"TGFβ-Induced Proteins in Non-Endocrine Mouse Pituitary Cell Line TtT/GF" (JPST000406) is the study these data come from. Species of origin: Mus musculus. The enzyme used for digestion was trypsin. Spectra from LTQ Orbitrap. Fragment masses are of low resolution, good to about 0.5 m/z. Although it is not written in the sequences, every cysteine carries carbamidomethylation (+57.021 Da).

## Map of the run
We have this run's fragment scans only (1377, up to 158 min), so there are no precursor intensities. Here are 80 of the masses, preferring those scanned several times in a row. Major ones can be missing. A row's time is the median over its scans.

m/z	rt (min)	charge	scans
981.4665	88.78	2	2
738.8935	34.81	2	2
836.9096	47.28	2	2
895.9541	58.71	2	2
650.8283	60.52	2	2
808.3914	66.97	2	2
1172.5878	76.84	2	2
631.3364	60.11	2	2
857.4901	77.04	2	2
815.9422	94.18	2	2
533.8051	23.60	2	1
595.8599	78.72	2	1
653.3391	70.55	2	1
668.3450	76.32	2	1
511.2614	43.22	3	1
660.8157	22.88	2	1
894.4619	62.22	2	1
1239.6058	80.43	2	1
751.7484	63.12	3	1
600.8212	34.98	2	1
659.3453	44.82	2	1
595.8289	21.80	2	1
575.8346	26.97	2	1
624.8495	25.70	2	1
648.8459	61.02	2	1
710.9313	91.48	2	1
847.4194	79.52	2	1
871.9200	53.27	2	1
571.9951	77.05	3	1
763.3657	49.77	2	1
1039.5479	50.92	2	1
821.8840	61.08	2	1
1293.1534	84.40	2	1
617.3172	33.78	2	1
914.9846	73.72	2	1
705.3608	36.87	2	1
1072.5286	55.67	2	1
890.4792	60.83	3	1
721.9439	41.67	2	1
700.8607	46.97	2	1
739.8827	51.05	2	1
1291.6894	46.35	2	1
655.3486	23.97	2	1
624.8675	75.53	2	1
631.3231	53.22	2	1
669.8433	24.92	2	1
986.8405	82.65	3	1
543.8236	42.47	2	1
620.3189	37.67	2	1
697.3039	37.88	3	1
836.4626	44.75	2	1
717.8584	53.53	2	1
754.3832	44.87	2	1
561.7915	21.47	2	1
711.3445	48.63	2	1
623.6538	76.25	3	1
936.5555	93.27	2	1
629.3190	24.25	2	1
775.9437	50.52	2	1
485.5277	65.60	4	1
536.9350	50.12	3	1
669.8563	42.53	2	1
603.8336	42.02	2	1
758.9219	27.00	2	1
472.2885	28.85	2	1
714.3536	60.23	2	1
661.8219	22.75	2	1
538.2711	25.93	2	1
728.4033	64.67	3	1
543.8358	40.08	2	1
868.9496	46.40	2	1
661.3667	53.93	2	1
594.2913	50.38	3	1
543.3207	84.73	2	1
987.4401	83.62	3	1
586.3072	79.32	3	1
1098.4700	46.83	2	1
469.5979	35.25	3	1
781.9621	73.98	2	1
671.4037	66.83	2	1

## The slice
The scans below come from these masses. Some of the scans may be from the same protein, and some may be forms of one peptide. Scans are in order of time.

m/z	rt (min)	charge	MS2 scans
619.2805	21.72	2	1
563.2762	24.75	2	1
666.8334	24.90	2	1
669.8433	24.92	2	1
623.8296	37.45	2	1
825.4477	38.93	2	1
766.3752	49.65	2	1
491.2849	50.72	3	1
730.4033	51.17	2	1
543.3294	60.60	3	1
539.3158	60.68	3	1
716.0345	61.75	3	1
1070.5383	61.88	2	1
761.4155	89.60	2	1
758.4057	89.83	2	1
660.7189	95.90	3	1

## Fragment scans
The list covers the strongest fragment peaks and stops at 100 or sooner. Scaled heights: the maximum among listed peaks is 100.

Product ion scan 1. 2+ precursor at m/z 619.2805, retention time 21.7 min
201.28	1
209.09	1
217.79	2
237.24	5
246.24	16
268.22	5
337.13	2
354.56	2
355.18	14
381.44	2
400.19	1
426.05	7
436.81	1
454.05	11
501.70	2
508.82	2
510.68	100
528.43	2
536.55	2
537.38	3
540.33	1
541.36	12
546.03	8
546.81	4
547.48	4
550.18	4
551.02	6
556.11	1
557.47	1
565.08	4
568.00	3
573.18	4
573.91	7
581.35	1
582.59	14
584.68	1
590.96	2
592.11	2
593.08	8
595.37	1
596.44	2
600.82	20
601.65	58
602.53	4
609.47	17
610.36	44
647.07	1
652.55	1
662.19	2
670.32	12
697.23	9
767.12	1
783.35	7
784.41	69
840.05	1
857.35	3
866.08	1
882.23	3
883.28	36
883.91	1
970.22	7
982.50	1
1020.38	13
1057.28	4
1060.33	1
First choice: GCHVNECLSR(+6.02)
Chance of being right: 0.99
Could also be: n/a
Protein: Prolow-density lipoprotein receptor-related protein 1 (Lrp1, Q91ZX7)
Annotated peaks:
| m/z | ion |
|---|---|
| 510.68 | y8^2+ |
| 784.41 | y6 |
| 610.36 | prec-18^2+ |
| 883.28 | y7 |
| 355.18 | b3 |
| 1020.38 | y8 |
| 541.36 | y4 |
| 670.32 | y5 |
| 454.05 | b4 |
| 697.23 | b6 |
| 970.22 | b8 |
| 426.05 | a4 |
| 268.22 | y2 |
| 550.18 | b5-18 |
| 1057.28 | b9 |
| 857.35 | b7 |
| 381.44 | y3 |
| 337.13 | b3-18 |
| 590.96 | y9^2+ |

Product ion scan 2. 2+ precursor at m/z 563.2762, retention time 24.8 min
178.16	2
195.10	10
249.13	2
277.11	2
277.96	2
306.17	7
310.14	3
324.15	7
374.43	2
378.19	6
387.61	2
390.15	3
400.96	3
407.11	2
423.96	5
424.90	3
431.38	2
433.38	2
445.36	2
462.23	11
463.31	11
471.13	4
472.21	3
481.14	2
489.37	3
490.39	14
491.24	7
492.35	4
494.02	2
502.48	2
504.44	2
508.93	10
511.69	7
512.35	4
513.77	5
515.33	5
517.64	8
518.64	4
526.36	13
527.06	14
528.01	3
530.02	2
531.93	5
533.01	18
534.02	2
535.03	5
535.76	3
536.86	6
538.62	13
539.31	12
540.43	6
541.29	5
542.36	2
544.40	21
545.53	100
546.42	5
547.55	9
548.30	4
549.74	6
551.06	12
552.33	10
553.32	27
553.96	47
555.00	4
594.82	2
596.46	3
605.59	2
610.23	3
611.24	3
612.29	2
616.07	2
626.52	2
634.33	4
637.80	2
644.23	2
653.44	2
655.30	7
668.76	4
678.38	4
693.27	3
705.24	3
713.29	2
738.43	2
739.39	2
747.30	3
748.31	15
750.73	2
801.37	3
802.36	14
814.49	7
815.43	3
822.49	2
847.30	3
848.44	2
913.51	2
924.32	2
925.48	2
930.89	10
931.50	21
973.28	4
First choice: GHEFYNPQK(+6.02)
Chance of being right: 0.99
Could also be: n/a
Protein: mRNA export factor (Rae1, Q8C570)
Annotated peaks:
| m/z | ion |
|---|---|
| 553.96 | prec-18^2+ |
| 931.50 | y7 |
| 748.31 | b6 |
| 802.36 | y6 |
| 195.10 | b2 |
| 655.30 | y5 |
| 306.17 | b3-18 |
| 324.15 | b3 |
| 378.19 | y3 |
| 471.13 | b4 |
| 634.33 | b5 |

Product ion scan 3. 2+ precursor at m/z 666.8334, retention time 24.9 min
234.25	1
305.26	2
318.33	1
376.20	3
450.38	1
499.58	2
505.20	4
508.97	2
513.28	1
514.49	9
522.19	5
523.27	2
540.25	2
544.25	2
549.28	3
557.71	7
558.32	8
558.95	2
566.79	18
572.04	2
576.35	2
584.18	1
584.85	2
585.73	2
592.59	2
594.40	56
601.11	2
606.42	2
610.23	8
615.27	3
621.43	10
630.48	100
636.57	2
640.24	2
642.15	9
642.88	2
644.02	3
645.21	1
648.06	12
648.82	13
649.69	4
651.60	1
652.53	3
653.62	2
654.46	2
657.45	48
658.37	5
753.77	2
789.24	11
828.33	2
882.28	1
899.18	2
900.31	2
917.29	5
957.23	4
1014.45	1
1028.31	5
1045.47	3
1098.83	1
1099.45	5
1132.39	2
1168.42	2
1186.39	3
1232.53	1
First choice: LSSQQFHEAASK
Chance of being right: 0.99
Could also be: n/a
Protein: MICOS complex subunit Mic25 (Chchd6, Q91VN4)
Annotated peaks:
| m/z | ion |
|---|---|
| 657.45 | prec-18^2+ |
| 566.79 | y10^2+ |
| 789.24 | y7 |
| 642.15 | y6 |
| 610.23 | y11^2+ |
| 557.71 | y10-18^2+ |
| 917.29 | y8 |
| 1099.45 | b10 |
| 957.23 | b8 |
| 505.20 | y5 |
| 1186.39 | b11 |
| 376.20 | y4 |
| 1045.47 | y9 |
| 828.33 | b7 |
| 900.31 | y8-17 |
| 601.11 | y11-18^2+ |
| 1168.42 | b11-18 |

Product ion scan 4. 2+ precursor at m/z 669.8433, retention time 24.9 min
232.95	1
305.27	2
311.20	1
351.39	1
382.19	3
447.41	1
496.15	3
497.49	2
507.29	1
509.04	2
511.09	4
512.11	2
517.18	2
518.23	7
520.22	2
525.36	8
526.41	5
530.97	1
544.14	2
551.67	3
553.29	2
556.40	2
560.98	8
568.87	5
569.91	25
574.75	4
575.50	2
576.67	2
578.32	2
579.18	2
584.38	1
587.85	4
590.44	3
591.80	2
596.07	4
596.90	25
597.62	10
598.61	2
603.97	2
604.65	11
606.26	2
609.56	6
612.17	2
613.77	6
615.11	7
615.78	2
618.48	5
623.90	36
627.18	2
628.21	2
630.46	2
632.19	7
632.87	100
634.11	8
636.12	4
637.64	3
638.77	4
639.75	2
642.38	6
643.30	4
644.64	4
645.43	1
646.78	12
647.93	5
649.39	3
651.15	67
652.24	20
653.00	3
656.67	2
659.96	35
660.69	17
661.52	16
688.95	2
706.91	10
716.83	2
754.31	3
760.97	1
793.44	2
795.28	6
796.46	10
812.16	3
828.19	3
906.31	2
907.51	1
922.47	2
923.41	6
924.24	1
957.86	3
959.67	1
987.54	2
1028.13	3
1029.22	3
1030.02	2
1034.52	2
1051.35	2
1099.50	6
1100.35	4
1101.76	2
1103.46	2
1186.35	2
Against scan 3, this peptide measures about 6.02 Da heavier. The peaks in common include that scan's b10. Shifted by that mass, divided by the ion's charge: that scan's y4 to 382.19, y7 to 795.28, y8 to 923.41, y10^2+ to 569.91.
First choice: LSSQQFHEAASK(+6.02)
Chance of being right: 0.99
Could also be: n/a
Protein: MICOS complex subunit Mic25 (Chchd6, Q91VN4)
Annotated peaks:
| m/z | ion |
|---|---|
| 569.91 | y10^2+ |
| 660.69 | prec-18^2+ |
| 923.41 | y8 |
| 795.28 | y7 |
| 1099.50 | b10 |
| 1100.35 | b10 isotope |
| 382.19 | y4 |
| 544.14 | b5 |
| 1034.52 | y9-17 |
| 924.24 | y8 isotope |

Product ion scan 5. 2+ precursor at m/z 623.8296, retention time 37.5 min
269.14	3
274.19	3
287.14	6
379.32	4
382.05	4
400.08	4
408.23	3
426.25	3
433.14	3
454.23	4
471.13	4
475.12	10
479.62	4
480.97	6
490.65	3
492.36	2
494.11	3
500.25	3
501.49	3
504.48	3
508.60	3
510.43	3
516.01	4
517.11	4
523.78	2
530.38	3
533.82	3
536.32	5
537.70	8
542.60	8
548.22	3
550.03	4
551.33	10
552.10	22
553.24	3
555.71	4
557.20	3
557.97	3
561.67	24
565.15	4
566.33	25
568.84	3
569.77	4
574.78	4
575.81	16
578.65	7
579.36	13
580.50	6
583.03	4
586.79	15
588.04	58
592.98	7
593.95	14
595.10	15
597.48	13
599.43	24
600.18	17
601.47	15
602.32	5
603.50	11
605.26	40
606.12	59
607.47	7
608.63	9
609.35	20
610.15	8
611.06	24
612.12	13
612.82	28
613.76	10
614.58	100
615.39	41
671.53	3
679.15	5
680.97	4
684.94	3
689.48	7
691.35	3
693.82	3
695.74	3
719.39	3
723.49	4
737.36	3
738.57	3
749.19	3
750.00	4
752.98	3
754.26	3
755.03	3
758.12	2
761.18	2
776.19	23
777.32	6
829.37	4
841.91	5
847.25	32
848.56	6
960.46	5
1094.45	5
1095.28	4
First choice: DGNLASTLGQHK(+6.02)
Chance of being right: 0.99
Could also be: n/a
Protein: F-box-like/WD repeat-containing protein TBL1X (Tbl1x, Q9QXE7) (or a close relative)
Annotated peaks:
| m/z | ion |
|---|---|
| 614.58 | prec-18^2+ |
| 588.04 | y5 |
| 847.25 | y8 |
| 566.33 | y11^2+ |
| 776.19 | y7 |
| 475.12 | y4 |
| 537.70 | y10^2+ |
| 777.32 | y7 isotope |
| 1094.45 | b11 |
| 960.46 | y9 |
| 382.05 | b4-18 |
| 1095.28 | b11 isotope |
| 471.13 | b5 |
| 754.26 | b8-18 |
| 557.97 | b6 |

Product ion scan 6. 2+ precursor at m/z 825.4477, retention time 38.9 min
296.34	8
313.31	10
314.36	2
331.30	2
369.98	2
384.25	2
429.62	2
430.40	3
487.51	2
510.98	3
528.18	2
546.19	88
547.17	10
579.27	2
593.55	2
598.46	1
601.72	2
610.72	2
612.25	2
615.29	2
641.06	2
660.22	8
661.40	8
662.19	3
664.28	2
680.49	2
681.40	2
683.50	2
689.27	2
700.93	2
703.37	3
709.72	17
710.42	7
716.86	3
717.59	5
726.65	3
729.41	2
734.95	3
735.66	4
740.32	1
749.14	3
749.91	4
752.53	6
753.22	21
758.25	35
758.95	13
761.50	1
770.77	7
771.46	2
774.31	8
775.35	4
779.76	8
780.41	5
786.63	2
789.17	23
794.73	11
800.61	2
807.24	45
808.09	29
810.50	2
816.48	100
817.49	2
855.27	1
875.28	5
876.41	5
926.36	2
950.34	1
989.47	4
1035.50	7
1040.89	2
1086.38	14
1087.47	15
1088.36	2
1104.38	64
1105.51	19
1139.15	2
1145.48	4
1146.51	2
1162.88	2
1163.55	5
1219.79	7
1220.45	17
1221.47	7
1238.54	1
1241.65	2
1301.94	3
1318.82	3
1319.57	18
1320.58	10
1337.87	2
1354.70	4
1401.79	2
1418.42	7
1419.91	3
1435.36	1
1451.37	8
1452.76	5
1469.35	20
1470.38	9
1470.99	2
First choice: K(+6.02)PVVGQCTIDHLDR(+6.02)
Chance of being right: 0.99
Could also be: n/a
Protein: Myoferlin (Myof, Q69ZN7)
Annotated peaks:
| m/z | ion |
|---|---|
| 816.48 | prec-18^2+ |
| 546.19 | y4 |
| 1104.38 | b10 |
| 758.25 | y13^2+ |
| 1105.51 | b10 isotope |
| 1319.57 | y11 |
| 1220.45 | y10 |
| 709.72 | y12^2+ |
| 1087.47 | b10-17 |
| 1086.38 | b10-18 |
| 547.17 | y4 isotope |
| 1320.58 | y11 isotope |
| 313.31 | b3-18 |
| 296.34 | y2 |
| 661.40 | y5 |
| 774.31 | y6 |
| 660.22 | y11^2+ |
| 1221.47 | y10 isotope |
| 1035.50 | y8 |
| 1452.76 | b13-17 |
| 876.41 | b8 |
| 1163.55 | y9 |
| 875.28 | y7 |
| 989.47 | b9 |
| 1145.48 | y9-18 |
| 1354.70 | b12 |
| 430.40 | b4 |
| 610.72 | y10^2+ |
| 1088.36 | b10-17 isotope |

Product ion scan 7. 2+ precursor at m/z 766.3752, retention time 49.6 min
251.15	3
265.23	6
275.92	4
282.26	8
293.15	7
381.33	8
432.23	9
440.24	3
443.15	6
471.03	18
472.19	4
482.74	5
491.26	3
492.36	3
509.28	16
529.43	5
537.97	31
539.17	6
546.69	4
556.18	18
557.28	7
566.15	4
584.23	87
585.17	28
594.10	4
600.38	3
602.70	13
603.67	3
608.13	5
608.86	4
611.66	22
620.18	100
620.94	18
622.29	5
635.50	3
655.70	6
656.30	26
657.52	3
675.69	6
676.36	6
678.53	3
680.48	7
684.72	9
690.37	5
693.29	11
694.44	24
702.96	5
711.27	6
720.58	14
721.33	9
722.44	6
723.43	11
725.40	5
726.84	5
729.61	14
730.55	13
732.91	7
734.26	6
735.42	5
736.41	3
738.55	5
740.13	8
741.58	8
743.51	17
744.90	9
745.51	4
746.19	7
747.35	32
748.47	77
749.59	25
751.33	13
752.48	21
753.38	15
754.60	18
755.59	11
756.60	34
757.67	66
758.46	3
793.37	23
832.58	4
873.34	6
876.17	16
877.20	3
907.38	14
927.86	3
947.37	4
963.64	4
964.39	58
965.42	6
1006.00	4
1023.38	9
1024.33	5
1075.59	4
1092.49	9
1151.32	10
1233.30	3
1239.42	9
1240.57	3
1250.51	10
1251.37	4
First choice: YEFQGNHFQVTR(+6.02)
Chance of being right: 0.99
Could also be: n/a
Protein: Dipeptidyl peptidase 3 (Dpp3, Q99KK7)
Annotated peaks:
| m/z | ion |
|---|---|
| 620.18 | y10^2+ |
| 757.67 | prec-18^2+ |
| 964.39 | y8 |
| 656.30 | y5 |
| 793.37 | y6 |
| 509.28 | y4 |
| 876.17 | b7 |
| 907.38 | y7 |
| 1151.32 | b9 |
| 1250.51 | b10 |
| 1239.42 | y10 |
| 1023.38 | b8 |
| 684.72 | y11^2+ |
| 1092.49 | y9 |
| 293.15 | b2 |
| 965.42 | y8 isotope |
| 711.27 | a6 |
| 1024.33 | b8 isotope |
| 608.13 | b5-17 |
| 947.37 | y8-17 |
| 1251.37 | b10 isotope |
| 546.69 | y9^2+ |
| 491.26 | y4-18 |
| 1240.57 | y10 isotope |
| 877.20 | b7 isotope |
| 440.24 | b3 |

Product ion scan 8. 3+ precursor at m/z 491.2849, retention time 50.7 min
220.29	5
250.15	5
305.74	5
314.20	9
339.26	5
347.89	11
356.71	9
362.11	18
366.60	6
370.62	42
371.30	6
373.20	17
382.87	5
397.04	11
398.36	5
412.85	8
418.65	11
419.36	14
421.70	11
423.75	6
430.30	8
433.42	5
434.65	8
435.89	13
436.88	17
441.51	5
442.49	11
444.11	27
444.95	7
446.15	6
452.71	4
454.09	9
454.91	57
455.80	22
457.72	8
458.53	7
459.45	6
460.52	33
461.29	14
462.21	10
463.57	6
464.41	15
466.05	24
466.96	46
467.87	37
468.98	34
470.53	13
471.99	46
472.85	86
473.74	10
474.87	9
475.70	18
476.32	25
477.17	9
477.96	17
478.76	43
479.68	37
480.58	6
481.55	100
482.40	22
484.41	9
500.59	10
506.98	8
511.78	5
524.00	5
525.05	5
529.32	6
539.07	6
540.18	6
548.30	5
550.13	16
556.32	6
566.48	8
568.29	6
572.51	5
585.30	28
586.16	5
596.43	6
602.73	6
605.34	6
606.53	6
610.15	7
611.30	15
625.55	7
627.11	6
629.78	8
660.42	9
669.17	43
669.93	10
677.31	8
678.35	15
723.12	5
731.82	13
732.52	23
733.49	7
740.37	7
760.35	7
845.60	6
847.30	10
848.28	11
First choice: K(+6.02)PEHELFLVYGK(+6.02)
Chance of being right: 0.99
Could also be: n/a
Protein: Prolow-density lipoprotein receptor-related protein 1 (Lrp1, Q91ZX7)
Annotated peaks:
| m/z | ion |
|---|---|
| 471.99 | y4 |
| 669.17 | y11^2+ |
| 370.62 | b6^2+ |
| 585.30 | y5 |
| 732.52 | y6 |
| 373.20 | y3 |
| 314.20 | b5^2+ |
| 660.42 | b11^2+ or y11-18^2+ |
| 740.37 | b6 |
| 733.49 | y6 isotope |
| 845.60 | y7 |
| 556.32 | y9^2+ |
| 586.16 | y5 isotope |

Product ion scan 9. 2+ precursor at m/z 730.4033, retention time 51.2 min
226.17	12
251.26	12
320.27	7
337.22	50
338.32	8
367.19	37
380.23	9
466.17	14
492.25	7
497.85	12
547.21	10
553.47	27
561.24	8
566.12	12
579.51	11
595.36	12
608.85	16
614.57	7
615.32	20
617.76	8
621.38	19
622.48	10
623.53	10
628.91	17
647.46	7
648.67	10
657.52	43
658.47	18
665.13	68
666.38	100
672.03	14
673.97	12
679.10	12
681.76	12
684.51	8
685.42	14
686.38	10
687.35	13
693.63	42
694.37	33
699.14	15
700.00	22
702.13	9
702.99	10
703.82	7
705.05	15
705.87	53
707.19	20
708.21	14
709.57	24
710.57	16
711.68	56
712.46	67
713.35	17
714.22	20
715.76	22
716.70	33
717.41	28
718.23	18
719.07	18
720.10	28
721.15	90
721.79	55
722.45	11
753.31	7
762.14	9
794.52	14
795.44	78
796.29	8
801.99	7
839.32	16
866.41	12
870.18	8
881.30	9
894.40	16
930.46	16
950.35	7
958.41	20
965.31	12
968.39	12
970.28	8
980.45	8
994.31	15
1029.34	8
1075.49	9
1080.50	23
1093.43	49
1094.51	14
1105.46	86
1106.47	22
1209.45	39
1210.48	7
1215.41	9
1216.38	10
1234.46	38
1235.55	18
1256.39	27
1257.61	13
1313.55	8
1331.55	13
First choice: KPEHELFLVYGK
Chance of being right: 0.99
Could also be: n/a
Protein: Prolow-density lipoprotein receptor-related protein 1 (Lrp1, Q91ZX7)
Annotated peaks:
| m/z | ion |
|---|---|
| 666.38 | y11^2+ |
| 721.15 | prec-18^2+ |
| 1105.46 | y9 |
| 1093.43 | b9 |
| 1234.46 | y10 |
| 367.19 | y3 |
| 1106.47 | y9 isotope |
| 1235.55 | y10 isotope |
| 839.32 | y7 |
| 994.31 | b8 |
| 466.17 | y4 |
| 1094.51 | b9 isotope |
| 1331.55 | y11 |
| 968.39 | y8 |
| 881.30 | b7 |
| 1075.49 | b9-18 |
| 561.24 | y5-18 |
| 617.76 | y10^2+ |
| 950.35 | y8-18 |
| 492.25 | b4 |

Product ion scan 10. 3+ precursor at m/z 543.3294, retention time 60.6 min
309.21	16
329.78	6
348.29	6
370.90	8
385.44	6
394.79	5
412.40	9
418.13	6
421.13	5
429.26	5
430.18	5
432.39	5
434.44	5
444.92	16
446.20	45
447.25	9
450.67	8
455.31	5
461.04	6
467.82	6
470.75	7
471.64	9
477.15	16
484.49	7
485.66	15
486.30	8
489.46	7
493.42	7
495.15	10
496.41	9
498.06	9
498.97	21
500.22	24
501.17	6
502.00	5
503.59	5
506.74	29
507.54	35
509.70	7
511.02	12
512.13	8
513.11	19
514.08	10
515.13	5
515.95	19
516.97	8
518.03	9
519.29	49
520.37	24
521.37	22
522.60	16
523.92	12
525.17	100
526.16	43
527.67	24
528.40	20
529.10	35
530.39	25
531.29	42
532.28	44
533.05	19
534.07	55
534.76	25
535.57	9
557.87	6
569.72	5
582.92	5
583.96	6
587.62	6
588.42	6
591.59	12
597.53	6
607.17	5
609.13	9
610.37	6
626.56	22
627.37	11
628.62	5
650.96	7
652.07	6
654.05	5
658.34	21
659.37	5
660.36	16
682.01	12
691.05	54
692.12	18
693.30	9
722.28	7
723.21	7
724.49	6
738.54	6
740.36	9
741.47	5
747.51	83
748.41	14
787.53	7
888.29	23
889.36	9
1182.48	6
First choice: K(+6.02)LEHLITELVHQR(+6.02)
Chance of being right: 0.99
Could also be: n/a
Protein: Cytoplasmic dynein 1 heavy chain 1 (Dync1h1, Q9JHU4)
Annotated peaks:
| m/z | ion |
|---|---|
| 747.51 | y12^2+ |
| 691.05 | y11^2+ |
| 446.20 | y3 |
| 888.29 | y7 |
| 626.56 | y10^2+ |
| 658.34 | y5 |
| 444.92 | y7^2+ |
| 309.21 | y2 |
| 660.36 | b11^2+ |
| 485.66 | b8^2+ |
| 889.36 | y7 isotope |
| 447.25 | y3 isotope |
| 740.36 | b6 |
| 370.90 | b6^2+ |
| 787.53 | y6 |
| 724.49 | b12^2+ |
| 557.87 | y9^2+ |
| 741.47 | b6 isotope |
| 659.37 | y5 isotope |

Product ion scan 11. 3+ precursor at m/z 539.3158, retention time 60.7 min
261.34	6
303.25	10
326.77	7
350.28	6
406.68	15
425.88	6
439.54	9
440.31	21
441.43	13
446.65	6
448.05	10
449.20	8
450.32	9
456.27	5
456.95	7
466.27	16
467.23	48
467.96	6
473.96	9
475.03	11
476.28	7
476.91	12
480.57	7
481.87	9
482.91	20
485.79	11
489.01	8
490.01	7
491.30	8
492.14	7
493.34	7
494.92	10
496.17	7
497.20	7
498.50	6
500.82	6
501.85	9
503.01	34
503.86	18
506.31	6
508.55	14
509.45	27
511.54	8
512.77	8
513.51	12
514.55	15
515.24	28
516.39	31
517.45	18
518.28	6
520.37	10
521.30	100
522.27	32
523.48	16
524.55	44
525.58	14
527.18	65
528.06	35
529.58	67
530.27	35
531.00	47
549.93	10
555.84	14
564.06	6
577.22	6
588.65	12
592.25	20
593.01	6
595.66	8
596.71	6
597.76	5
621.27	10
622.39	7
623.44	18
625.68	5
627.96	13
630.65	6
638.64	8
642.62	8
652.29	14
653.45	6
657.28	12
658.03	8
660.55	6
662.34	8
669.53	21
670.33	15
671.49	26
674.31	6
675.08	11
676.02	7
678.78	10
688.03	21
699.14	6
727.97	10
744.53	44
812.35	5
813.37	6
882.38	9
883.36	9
First choice: KLEHLITELVHQR
Chance of being right: 0.99
Could also be: n/a
Protein: Cytoplasmic dynein 1 heavy chain 1 (Dync1h1, Q9JHU4)
Annotated peaks:
| m/z | ion |
|---|---|
| 521.30 | y4-18 |
| 744.53 | y12^2+ |
| 530.27 | b9-18^2+ |
| 522.27 | y4-18 isotope |
| 440.31 | y3 |
| 688.03 | y11^2+ |
| 482.91 | b8^2+ |
| 623.44 | y10^2+ |
| 652.29 | y5 |
| 303.25 | y2 |
| 621.27 | b5 |
| 882.38 | y7 |
| 498.50 | y8^2+ |
| 653.45 | y5 isotope |

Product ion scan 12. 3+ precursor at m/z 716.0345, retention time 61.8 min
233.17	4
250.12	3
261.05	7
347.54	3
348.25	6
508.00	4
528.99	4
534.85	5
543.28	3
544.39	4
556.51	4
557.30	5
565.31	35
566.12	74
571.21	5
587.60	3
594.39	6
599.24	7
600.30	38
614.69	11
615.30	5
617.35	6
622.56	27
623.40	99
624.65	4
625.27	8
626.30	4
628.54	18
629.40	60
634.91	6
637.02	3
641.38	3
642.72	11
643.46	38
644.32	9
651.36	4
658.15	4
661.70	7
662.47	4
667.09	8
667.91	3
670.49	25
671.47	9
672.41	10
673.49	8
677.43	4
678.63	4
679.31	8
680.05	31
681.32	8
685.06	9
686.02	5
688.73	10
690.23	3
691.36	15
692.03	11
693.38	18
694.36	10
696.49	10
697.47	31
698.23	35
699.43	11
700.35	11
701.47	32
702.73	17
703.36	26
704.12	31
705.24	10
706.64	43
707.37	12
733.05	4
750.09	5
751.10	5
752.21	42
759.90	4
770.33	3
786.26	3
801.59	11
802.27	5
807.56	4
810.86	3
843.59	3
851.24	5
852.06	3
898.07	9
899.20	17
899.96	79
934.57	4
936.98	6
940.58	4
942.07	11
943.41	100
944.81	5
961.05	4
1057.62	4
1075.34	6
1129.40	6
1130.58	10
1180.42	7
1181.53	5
First choice: FLSPVVPNYDNVHPNYHK(+6.02)
Chance of being right: 0.99
Could also be: n/a
Protein: Eukaryotic translation initiation factor 3 subunit L (Eif3l, Q8QZY1)
Annotated peaks:
| m/z | ion |
|---|---|
| 943.41 | y16^2+ |
| 899.96 | y15^2+ |
| 629.40 | y16^3+ |
| 752.21 | y12^2+ |
| 600.30 | y15^3+ |
| 643.46 | b6 |
| 565.31 | y9^2+ |
| 704.12 | y11^2+ |
| 801.59 | y6 |
| 644.32 | b6 isotope |
| 667.09 | y17^3+ |
| 261.05 | b2 |
| 348.25 | b3 |
| 1129.40 | y9 |
| 233.17 | a2 |
| 544.39 | b5 |

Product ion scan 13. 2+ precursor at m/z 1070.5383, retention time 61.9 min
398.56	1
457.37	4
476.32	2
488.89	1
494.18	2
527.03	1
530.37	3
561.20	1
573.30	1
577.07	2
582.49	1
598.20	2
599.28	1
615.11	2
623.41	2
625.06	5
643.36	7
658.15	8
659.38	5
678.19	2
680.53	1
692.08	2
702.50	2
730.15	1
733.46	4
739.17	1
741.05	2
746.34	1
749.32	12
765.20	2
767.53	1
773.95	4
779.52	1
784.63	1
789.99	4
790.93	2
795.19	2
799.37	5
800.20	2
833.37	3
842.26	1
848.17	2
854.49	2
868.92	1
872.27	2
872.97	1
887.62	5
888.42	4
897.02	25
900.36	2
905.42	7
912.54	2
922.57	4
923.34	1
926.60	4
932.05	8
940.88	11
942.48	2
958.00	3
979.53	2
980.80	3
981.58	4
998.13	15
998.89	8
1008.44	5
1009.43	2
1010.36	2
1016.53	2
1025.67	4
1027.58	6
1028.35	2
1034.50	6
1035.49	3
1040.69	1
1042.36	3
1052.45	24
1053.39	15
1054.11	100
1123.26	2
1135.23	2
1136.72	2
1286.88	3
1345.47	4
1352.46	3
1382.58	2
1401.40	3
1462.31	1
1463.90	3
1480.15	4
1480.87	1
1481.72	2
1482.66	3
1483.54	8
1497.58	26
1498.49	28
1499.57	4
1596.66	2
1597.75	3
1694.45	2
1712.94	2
Against scan 12, the neutral mass is about 6.02 Da lighter. The peaks in common include scan 12's b6. Shifted by that mass, divided by the ion's charge: that scan's y12^2+ to 749.32, y15^2+ to 897.02, y16^2+ to 940.88.
First choice: FLSPVVPNYDNVHPNYHK
Chance of being right: 0.99
Could also be: n/a
Protein: Eukaryotic translation initiation factor 3 subunit L (Eif3l, Q8QZY1)
Annotated peaks:
| m/z | ion |
|---|---|
| 1498.49 | y12 isotope |
| 1497.58 | y12 |
| 897.02 | y15^2+ |
| 749.32 | y12^2+ |
| 940.88 | y16^2+ |
| 658.15 | y5 |
| 643.36 | b6 |
| 1008.44 | y8 |
| 1345.47 | b12 |
| 1482.66 | b13 |
| 1596.66 | y13 |
| 1009.43 | y8 isotope |

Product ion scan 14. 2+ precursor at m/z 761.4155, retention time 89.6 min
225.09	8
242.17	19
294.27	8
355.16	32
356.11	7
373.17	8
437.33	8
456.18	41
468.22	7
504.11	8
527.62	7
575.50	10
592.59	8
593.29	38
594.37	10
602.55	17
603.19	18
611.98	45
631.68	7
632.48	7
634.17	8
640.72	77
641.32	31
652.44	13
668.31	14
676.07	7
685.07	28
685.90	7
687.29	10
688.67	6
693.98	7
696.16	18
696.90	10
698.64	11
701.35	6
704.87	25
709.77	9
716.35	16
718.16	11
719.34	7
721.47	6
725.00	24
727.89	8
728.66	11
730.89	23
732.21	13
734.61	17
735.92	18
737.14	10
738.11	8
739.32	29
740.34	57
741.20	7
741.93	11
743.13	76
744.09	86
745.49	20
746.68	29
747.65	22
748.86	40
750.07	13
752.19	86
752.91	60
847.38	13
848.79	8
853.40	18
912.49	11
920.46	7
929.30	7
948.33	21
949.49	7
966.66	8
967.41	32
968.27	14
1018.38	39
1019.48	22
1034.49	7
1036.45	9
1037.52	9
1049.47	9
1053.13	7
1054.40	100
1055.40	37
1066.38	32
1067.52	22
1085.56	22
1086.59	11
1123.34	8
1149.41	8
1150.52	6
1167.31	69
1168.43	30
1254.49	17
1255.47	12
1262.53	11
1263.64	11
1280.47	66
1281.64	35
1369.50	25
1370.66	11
First choice: LQLLSNLFHGMDK(+6.02)
Chance of being right: 0.99
Could also be: n/a
Protein: Eukaryotic translation initiation factor 3 subunit M (Eif3m, Q99JX4)
Annotated peaks:
| m/z | ion |
|---|---|
| 1054.40 | y9 |
| 752.19 | prec-18^2+ |
| 640.72 | y11^2+ |
| 1167.31 | y10 |
| 1280.47 | y11 |
| 740.34 | y6 |
| 456.18 | y4 |
| 593.29 | y5 |
| 1055.40 | y9 isotope |
| 1281.64 | y11 isotope |
| 1066.38 | b9 |
| 355.16 | b3 |
| 967.41 | y8 |
| 1168.43 | y10 isotope |
| 704.87 | y12^2+ |
| 1369.50 | b12 |
| 1067.52 | b9 isotope |
| 242.17 | b2 |
| 853.40 | y7 |
| 1254.49 | b11 |
| 968.27 | y8 isotope |
| 652.44 | b6-17 |
| 1255.47 | b11 isotope |
| 1370.66 | b12 isotope |
| 912.49 | b8-17 |
| 1262.53 | y11-18 |
| 1263.64 | y11-18 isotope |
| 594.37 | y5 isotope |
| 1049.47 | b9-17 |
| 1036.45 | y9-18 |
| 1149.41 | y10-18 |
| 225.09 | b2-17 |
| 929.30 | b8 |
| 527.62 | y9^2+ |
| 468.22 | b4 |
| 356.11 | b3 isotope |
| 741.20 | y6 isotope |

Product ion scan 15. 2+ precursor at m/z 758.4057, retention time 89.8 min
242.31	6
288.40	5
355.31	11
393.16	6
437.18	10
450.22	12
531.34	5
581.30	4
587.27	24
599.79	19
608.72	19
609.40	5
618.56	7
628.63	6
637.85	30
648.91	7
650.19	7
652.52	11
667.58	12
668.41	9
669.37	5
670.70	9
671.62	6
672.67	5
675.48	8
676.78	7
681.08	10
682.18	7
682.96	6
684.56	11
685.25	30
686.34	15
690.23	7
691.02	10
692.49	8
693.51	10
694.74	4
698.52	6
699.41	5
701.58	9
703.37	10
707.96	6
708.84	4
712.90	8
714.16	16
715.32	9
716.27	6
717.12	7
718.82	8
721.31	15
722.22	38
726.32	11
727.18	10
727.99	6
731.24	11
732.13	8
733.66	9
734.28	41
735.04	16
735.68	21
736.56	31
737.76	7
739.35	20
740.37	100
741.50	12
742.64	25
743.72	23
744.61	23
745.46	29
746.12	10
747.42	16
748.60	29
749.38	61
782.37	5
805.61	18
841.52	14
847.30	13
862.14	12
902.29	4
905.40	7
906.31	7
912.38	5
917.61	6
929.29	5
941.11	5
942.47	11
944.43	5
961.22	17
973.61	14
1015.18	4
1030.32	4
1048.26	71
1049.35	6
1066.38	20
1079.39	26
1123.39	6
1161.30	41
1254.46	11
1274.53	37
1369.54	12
Compared with scan 14, the neutral mass is about 6.02 Da lighter. The peaks in common include scan 14's b8, b9, b11 and b12. Moved by the same mass: that scan's y5 to 587.27, y6 to 734.28, y7 to 847.30, y8 to 961.22, y9 to 1048.26.
First choice: LQLLSNLFHGMDK
Chance of being right: 0.99
Could also be: n/a
Protein: Eukaryotic translation initiation factor 3 subunit M (Eif3m, Q99JX4)
Annotated peaks:
| m/z | ion |
|---|---|
| 1048.26 | y9 |
| 749.38 | prec-18^2+ |
| 1161.30 | y10 |
| 734.28 | y6 |
| 1274.53 | y11 |
| 685.25 | b12^2+ |
| 637.85 | y11^2+ |
| 587.27 | y5 |
| 1066.38 | b9 |
| 961.22 | y8 |
| 847.30 | y7 |
| 1369.54 | b12 |
| 450.22 | b4-18 or y4 |
| 1254.46 | b11 |
| 701.58 | y12^2+ |
| 717.12 | y6-17 |
| 393.16 | y3 |
| 1123.39 | b10 |
| 782.37 | b7 |
| 929.29 | b8 |
| 912.38 | b8-17 |
| 581.30 | y10^2+ |
| 1030.32 | y9-18 |

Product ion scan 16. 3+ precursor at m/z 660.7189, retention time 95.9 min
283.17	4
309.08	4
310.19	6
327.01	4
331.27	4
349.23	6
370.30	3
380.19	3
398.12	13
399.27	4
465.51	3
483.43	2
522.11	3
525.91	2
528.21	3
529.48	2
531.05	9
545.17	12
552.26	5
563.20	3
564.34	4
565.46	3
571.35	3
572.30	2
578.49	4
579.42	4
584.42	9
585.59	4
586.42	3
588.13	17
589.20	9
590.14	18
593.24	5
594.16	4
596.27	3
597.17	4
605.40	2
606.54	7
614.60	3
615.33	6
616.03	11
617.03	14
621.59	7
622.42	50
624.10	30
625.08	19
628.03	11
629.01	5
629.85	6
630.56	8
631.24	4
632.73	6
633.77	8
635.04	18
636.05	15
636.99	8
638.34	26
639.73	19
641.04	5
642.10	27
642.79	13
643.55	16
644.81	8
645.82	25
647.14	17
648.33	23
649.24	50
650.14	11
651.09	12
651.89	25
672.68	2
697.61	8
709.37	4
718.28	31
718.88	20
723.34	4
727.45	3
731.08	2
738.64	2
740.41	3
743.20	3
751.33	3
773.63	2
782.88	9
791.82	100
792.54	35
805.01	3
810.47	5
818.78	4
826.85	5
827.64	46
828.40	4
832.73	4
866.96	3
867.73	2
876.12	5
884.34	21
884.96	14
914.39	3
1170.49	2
First choice: DPNAFLFDHLLTLK(+6.02)PVK(+6.02)
Chance of being right: 0.99
Could also be: n/a
Protein: Eukaryotic translation initiation factor 3 subunit M (Eif3m, Q99JX4)
Annotated peaks:
| m/z | ion |
|---|---|
| 791.82 | y13^2+ |
| 622.42 | y16^3+ |
| 827.64 | y14^2+ |
| 718.28 | y12^2+ |
| 884.34 | y15^2+ |
| 590.14 | y15^3+ |
| 398.12 | b4 |
| 642.79 | b11^2+ |
| 545.17 | b5 |
| 531.05 | y9^2+ |
| 697.61 | y6 |
| 810.47 | y7 |
| 399.27 | b4 isotope |
| 327.01 | b3 |
| 380.19 | b4-18 |
| 483.43 | y4 |
| 1170.49 | b10 |

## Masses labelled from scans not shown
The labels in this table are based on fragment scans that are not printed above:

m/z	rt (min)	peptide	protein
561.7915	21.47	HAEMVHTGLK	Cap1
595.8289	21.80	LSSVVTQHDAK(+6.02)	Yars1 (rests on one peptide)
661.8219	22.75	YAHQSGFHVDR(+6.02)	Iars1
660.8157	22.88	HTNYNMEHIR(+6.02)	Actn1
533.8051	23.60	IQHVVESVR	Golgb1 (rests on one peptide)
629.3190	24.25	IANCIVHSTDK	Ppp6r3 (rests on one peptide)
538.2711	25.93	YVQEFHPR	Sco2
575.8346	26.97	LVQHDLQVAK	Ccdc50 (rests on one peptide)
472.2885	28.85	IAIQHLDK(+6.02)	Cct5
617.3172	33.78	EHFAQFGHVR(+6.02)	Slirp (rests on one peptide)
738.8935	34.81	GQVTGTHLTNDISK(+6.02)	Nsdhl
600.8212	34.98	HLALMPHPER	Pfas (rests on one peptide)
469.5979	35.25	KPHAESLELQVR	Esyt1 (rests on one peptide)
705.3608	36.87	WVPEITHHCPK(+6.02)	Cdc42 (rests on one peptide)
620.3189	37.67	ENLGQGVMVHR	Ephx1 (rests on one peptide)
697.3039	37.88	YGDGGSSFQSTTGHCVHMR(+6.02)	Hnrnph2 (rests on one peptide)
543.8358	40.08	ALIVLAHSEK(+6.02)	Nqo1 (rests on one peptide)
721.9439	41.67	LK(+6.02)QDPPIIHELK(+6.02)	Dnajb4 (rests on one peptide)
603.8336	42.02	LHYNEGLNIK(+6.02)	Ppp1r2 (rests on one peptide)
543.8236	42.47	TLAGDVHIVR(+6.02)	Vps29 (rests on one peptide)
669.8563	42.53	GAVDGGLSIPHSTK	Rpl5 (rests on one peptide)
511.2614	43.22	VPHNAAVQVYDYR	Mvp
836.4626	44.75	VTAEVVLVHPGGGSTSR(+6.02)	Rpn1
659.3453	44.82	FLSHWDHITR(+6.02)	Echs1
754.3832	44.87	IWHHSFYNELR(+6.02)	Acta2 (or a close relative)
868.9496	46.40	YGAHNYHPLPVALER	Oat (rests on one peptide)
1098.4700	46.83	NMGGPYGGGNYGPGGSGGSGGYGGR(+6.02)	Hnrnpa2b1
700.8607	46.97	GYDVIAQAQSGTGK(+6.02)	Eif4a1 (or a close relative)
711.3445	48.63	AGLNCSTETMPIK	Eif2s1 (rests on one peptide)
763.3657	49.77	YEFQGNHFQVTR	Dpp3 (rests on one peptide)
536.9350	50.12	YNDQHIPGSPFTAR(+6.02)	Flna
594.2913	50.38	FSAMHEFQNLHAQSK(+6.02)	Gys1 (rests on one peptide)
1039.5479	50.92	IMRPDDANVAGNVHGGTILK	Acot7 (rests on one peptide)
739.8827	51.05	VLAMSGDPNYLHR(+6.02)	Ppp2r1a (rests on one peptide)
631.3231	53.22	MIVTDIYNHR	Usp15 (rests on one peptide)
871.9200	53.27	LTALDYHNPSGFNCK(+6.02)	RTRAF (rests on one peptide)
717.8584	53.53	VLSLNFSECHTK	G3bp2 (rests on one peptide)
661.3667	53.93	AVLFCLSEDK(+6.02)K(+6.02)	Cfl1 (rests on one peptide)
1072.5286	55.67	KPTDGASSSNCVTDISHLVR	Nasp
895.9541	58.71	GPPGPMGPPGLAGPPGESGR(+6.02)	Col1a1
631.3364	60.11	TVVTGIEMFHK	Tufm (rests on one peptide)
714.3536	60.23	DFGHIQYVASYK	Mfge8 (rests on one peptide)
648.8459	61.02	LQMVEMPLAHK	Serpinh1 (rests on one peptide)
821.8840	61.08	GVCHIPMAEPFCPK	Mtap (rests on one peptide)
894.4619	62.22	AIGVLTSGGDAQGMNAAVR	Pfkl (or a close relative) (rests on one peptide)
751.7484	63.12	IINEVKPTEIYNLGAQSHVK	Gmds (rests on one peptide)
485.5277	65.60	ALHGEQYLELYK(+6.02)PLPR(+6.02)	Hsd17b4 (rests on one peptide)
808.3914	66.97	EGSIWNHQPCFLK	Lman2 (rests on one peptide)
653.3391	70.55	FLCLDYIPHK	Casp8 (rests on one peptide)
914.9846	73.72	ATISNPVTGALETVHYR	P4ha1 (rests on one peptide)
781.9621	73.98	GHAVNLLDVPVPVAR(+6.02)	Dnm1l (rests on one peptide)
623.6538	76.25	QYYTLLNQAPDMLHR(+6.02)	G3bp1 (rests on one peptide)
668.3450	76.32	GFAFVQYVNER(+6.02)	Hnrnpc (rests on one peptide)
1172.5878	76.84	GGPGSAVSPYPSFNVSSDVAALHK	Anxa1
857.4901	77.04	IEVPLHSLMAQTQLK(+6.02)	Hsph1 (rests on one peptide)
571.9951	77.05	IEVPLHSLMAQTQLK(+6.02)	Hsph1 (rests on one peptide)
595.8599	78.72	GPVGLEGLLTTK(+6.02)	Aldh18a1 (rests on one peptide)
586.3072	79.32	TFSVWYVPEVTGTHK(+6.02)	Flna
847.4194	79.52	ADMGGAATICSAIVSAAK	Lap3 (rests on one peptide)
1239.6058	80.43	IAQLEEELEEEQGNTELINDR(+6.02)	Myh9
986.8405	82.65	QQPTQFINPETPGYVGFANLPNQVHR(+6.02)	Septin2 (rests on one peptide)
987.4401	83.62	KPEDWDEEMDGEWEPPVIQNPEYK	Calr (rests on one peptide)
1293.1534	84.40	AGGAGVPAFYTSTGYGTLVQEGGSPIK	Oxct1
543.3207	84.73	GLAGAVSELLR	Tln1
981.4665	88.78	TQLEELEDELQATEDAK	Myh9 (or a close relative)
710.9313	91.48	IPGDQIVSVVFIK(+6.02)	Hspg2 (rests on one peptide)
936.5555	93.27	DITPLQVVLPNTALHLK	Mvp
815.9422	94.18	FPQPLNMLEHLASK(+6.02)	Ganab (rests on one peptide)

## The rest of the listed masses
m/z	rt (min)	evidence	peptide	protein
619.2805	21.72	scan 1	GCHVNECLSR(+6.02)	Lrp1
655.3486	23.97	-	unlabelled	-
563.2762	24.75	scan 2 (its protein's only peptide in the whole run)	GHEFYNPQK(+6.02)	Rae1 (rests on one peptide)
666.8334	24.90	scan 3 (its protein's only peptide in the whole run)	LSSQQFHEAASK	Chchd6 (rests on one peptide)
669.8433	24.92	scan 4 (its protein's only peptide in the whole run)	LSSQQFHEAASK(+6.02)	Chchd6 (rests on one peptide)
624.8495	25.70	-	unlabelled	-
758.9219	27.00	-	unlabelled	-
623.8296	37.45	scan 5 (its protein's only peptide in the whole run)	DGNLASTLGQHK(+6.02)	Tbl1x (or a close relative) (rests on one peptide)
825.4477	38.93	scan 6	K(+6.02)PVVGQCTIDHLDR(+6.02)	Myof
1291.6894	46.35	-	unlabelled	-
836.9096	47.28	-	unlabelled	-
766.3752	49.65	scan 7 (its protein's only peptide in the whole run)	YEFQGNHFQVTR(+6.02)	Dpp3 (rests on one peptide)
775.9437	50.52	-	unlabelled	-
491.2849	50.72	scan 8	K(+6.02)PEHELFLVYGK(+6.02)	Lrp1
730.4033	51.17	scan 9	KPEHELFLVYGK	Lrp1
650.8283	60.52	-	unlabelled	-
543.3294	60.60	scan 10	K(+6.02)LEHLITELVHQR(+6.02)	Dync1h1
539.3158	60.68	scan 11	KLEHLITELVHQR	Dync1h1
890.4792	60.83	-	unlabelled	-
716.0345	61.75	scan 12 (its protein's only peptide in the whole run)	FLSPVVPNYDNVHPNYHK(+6.02)	Eif3l (rests on one peptide)
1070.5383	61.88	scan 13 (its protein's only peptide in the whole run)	FLSPVVPNYDNVHPNYHK	Eif3l (rests on one peptide)
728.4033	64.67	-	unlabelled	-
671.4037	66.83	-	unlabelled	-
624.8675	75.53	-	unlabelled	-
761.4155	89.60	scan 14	LQLLSNLFHGMDK(+6.02)	Eif3m
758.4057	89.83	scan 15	LQLLSNLFHGMDK	Eif3m
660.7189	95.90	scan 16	DPNAFLFDHLLTLK(+6.02)PVK(+6.02)	Eif3m

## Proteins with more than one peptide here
- Scans 1, 8 and 9: 2 peptides of Prolow-density lipoprotein receptor-related protein 1 (Lrp1, Q91ZX7). These scans cover residues 522-533 and 2939-2948 of its 4545 residues.
- Scans 14, 15 and 16: 2 peptides of Eukaryotic translation initiation factor 3 subunit M (Eif3m, Q99JX4). These scans cover residues 103-115 and 214-230 of its 374 residues.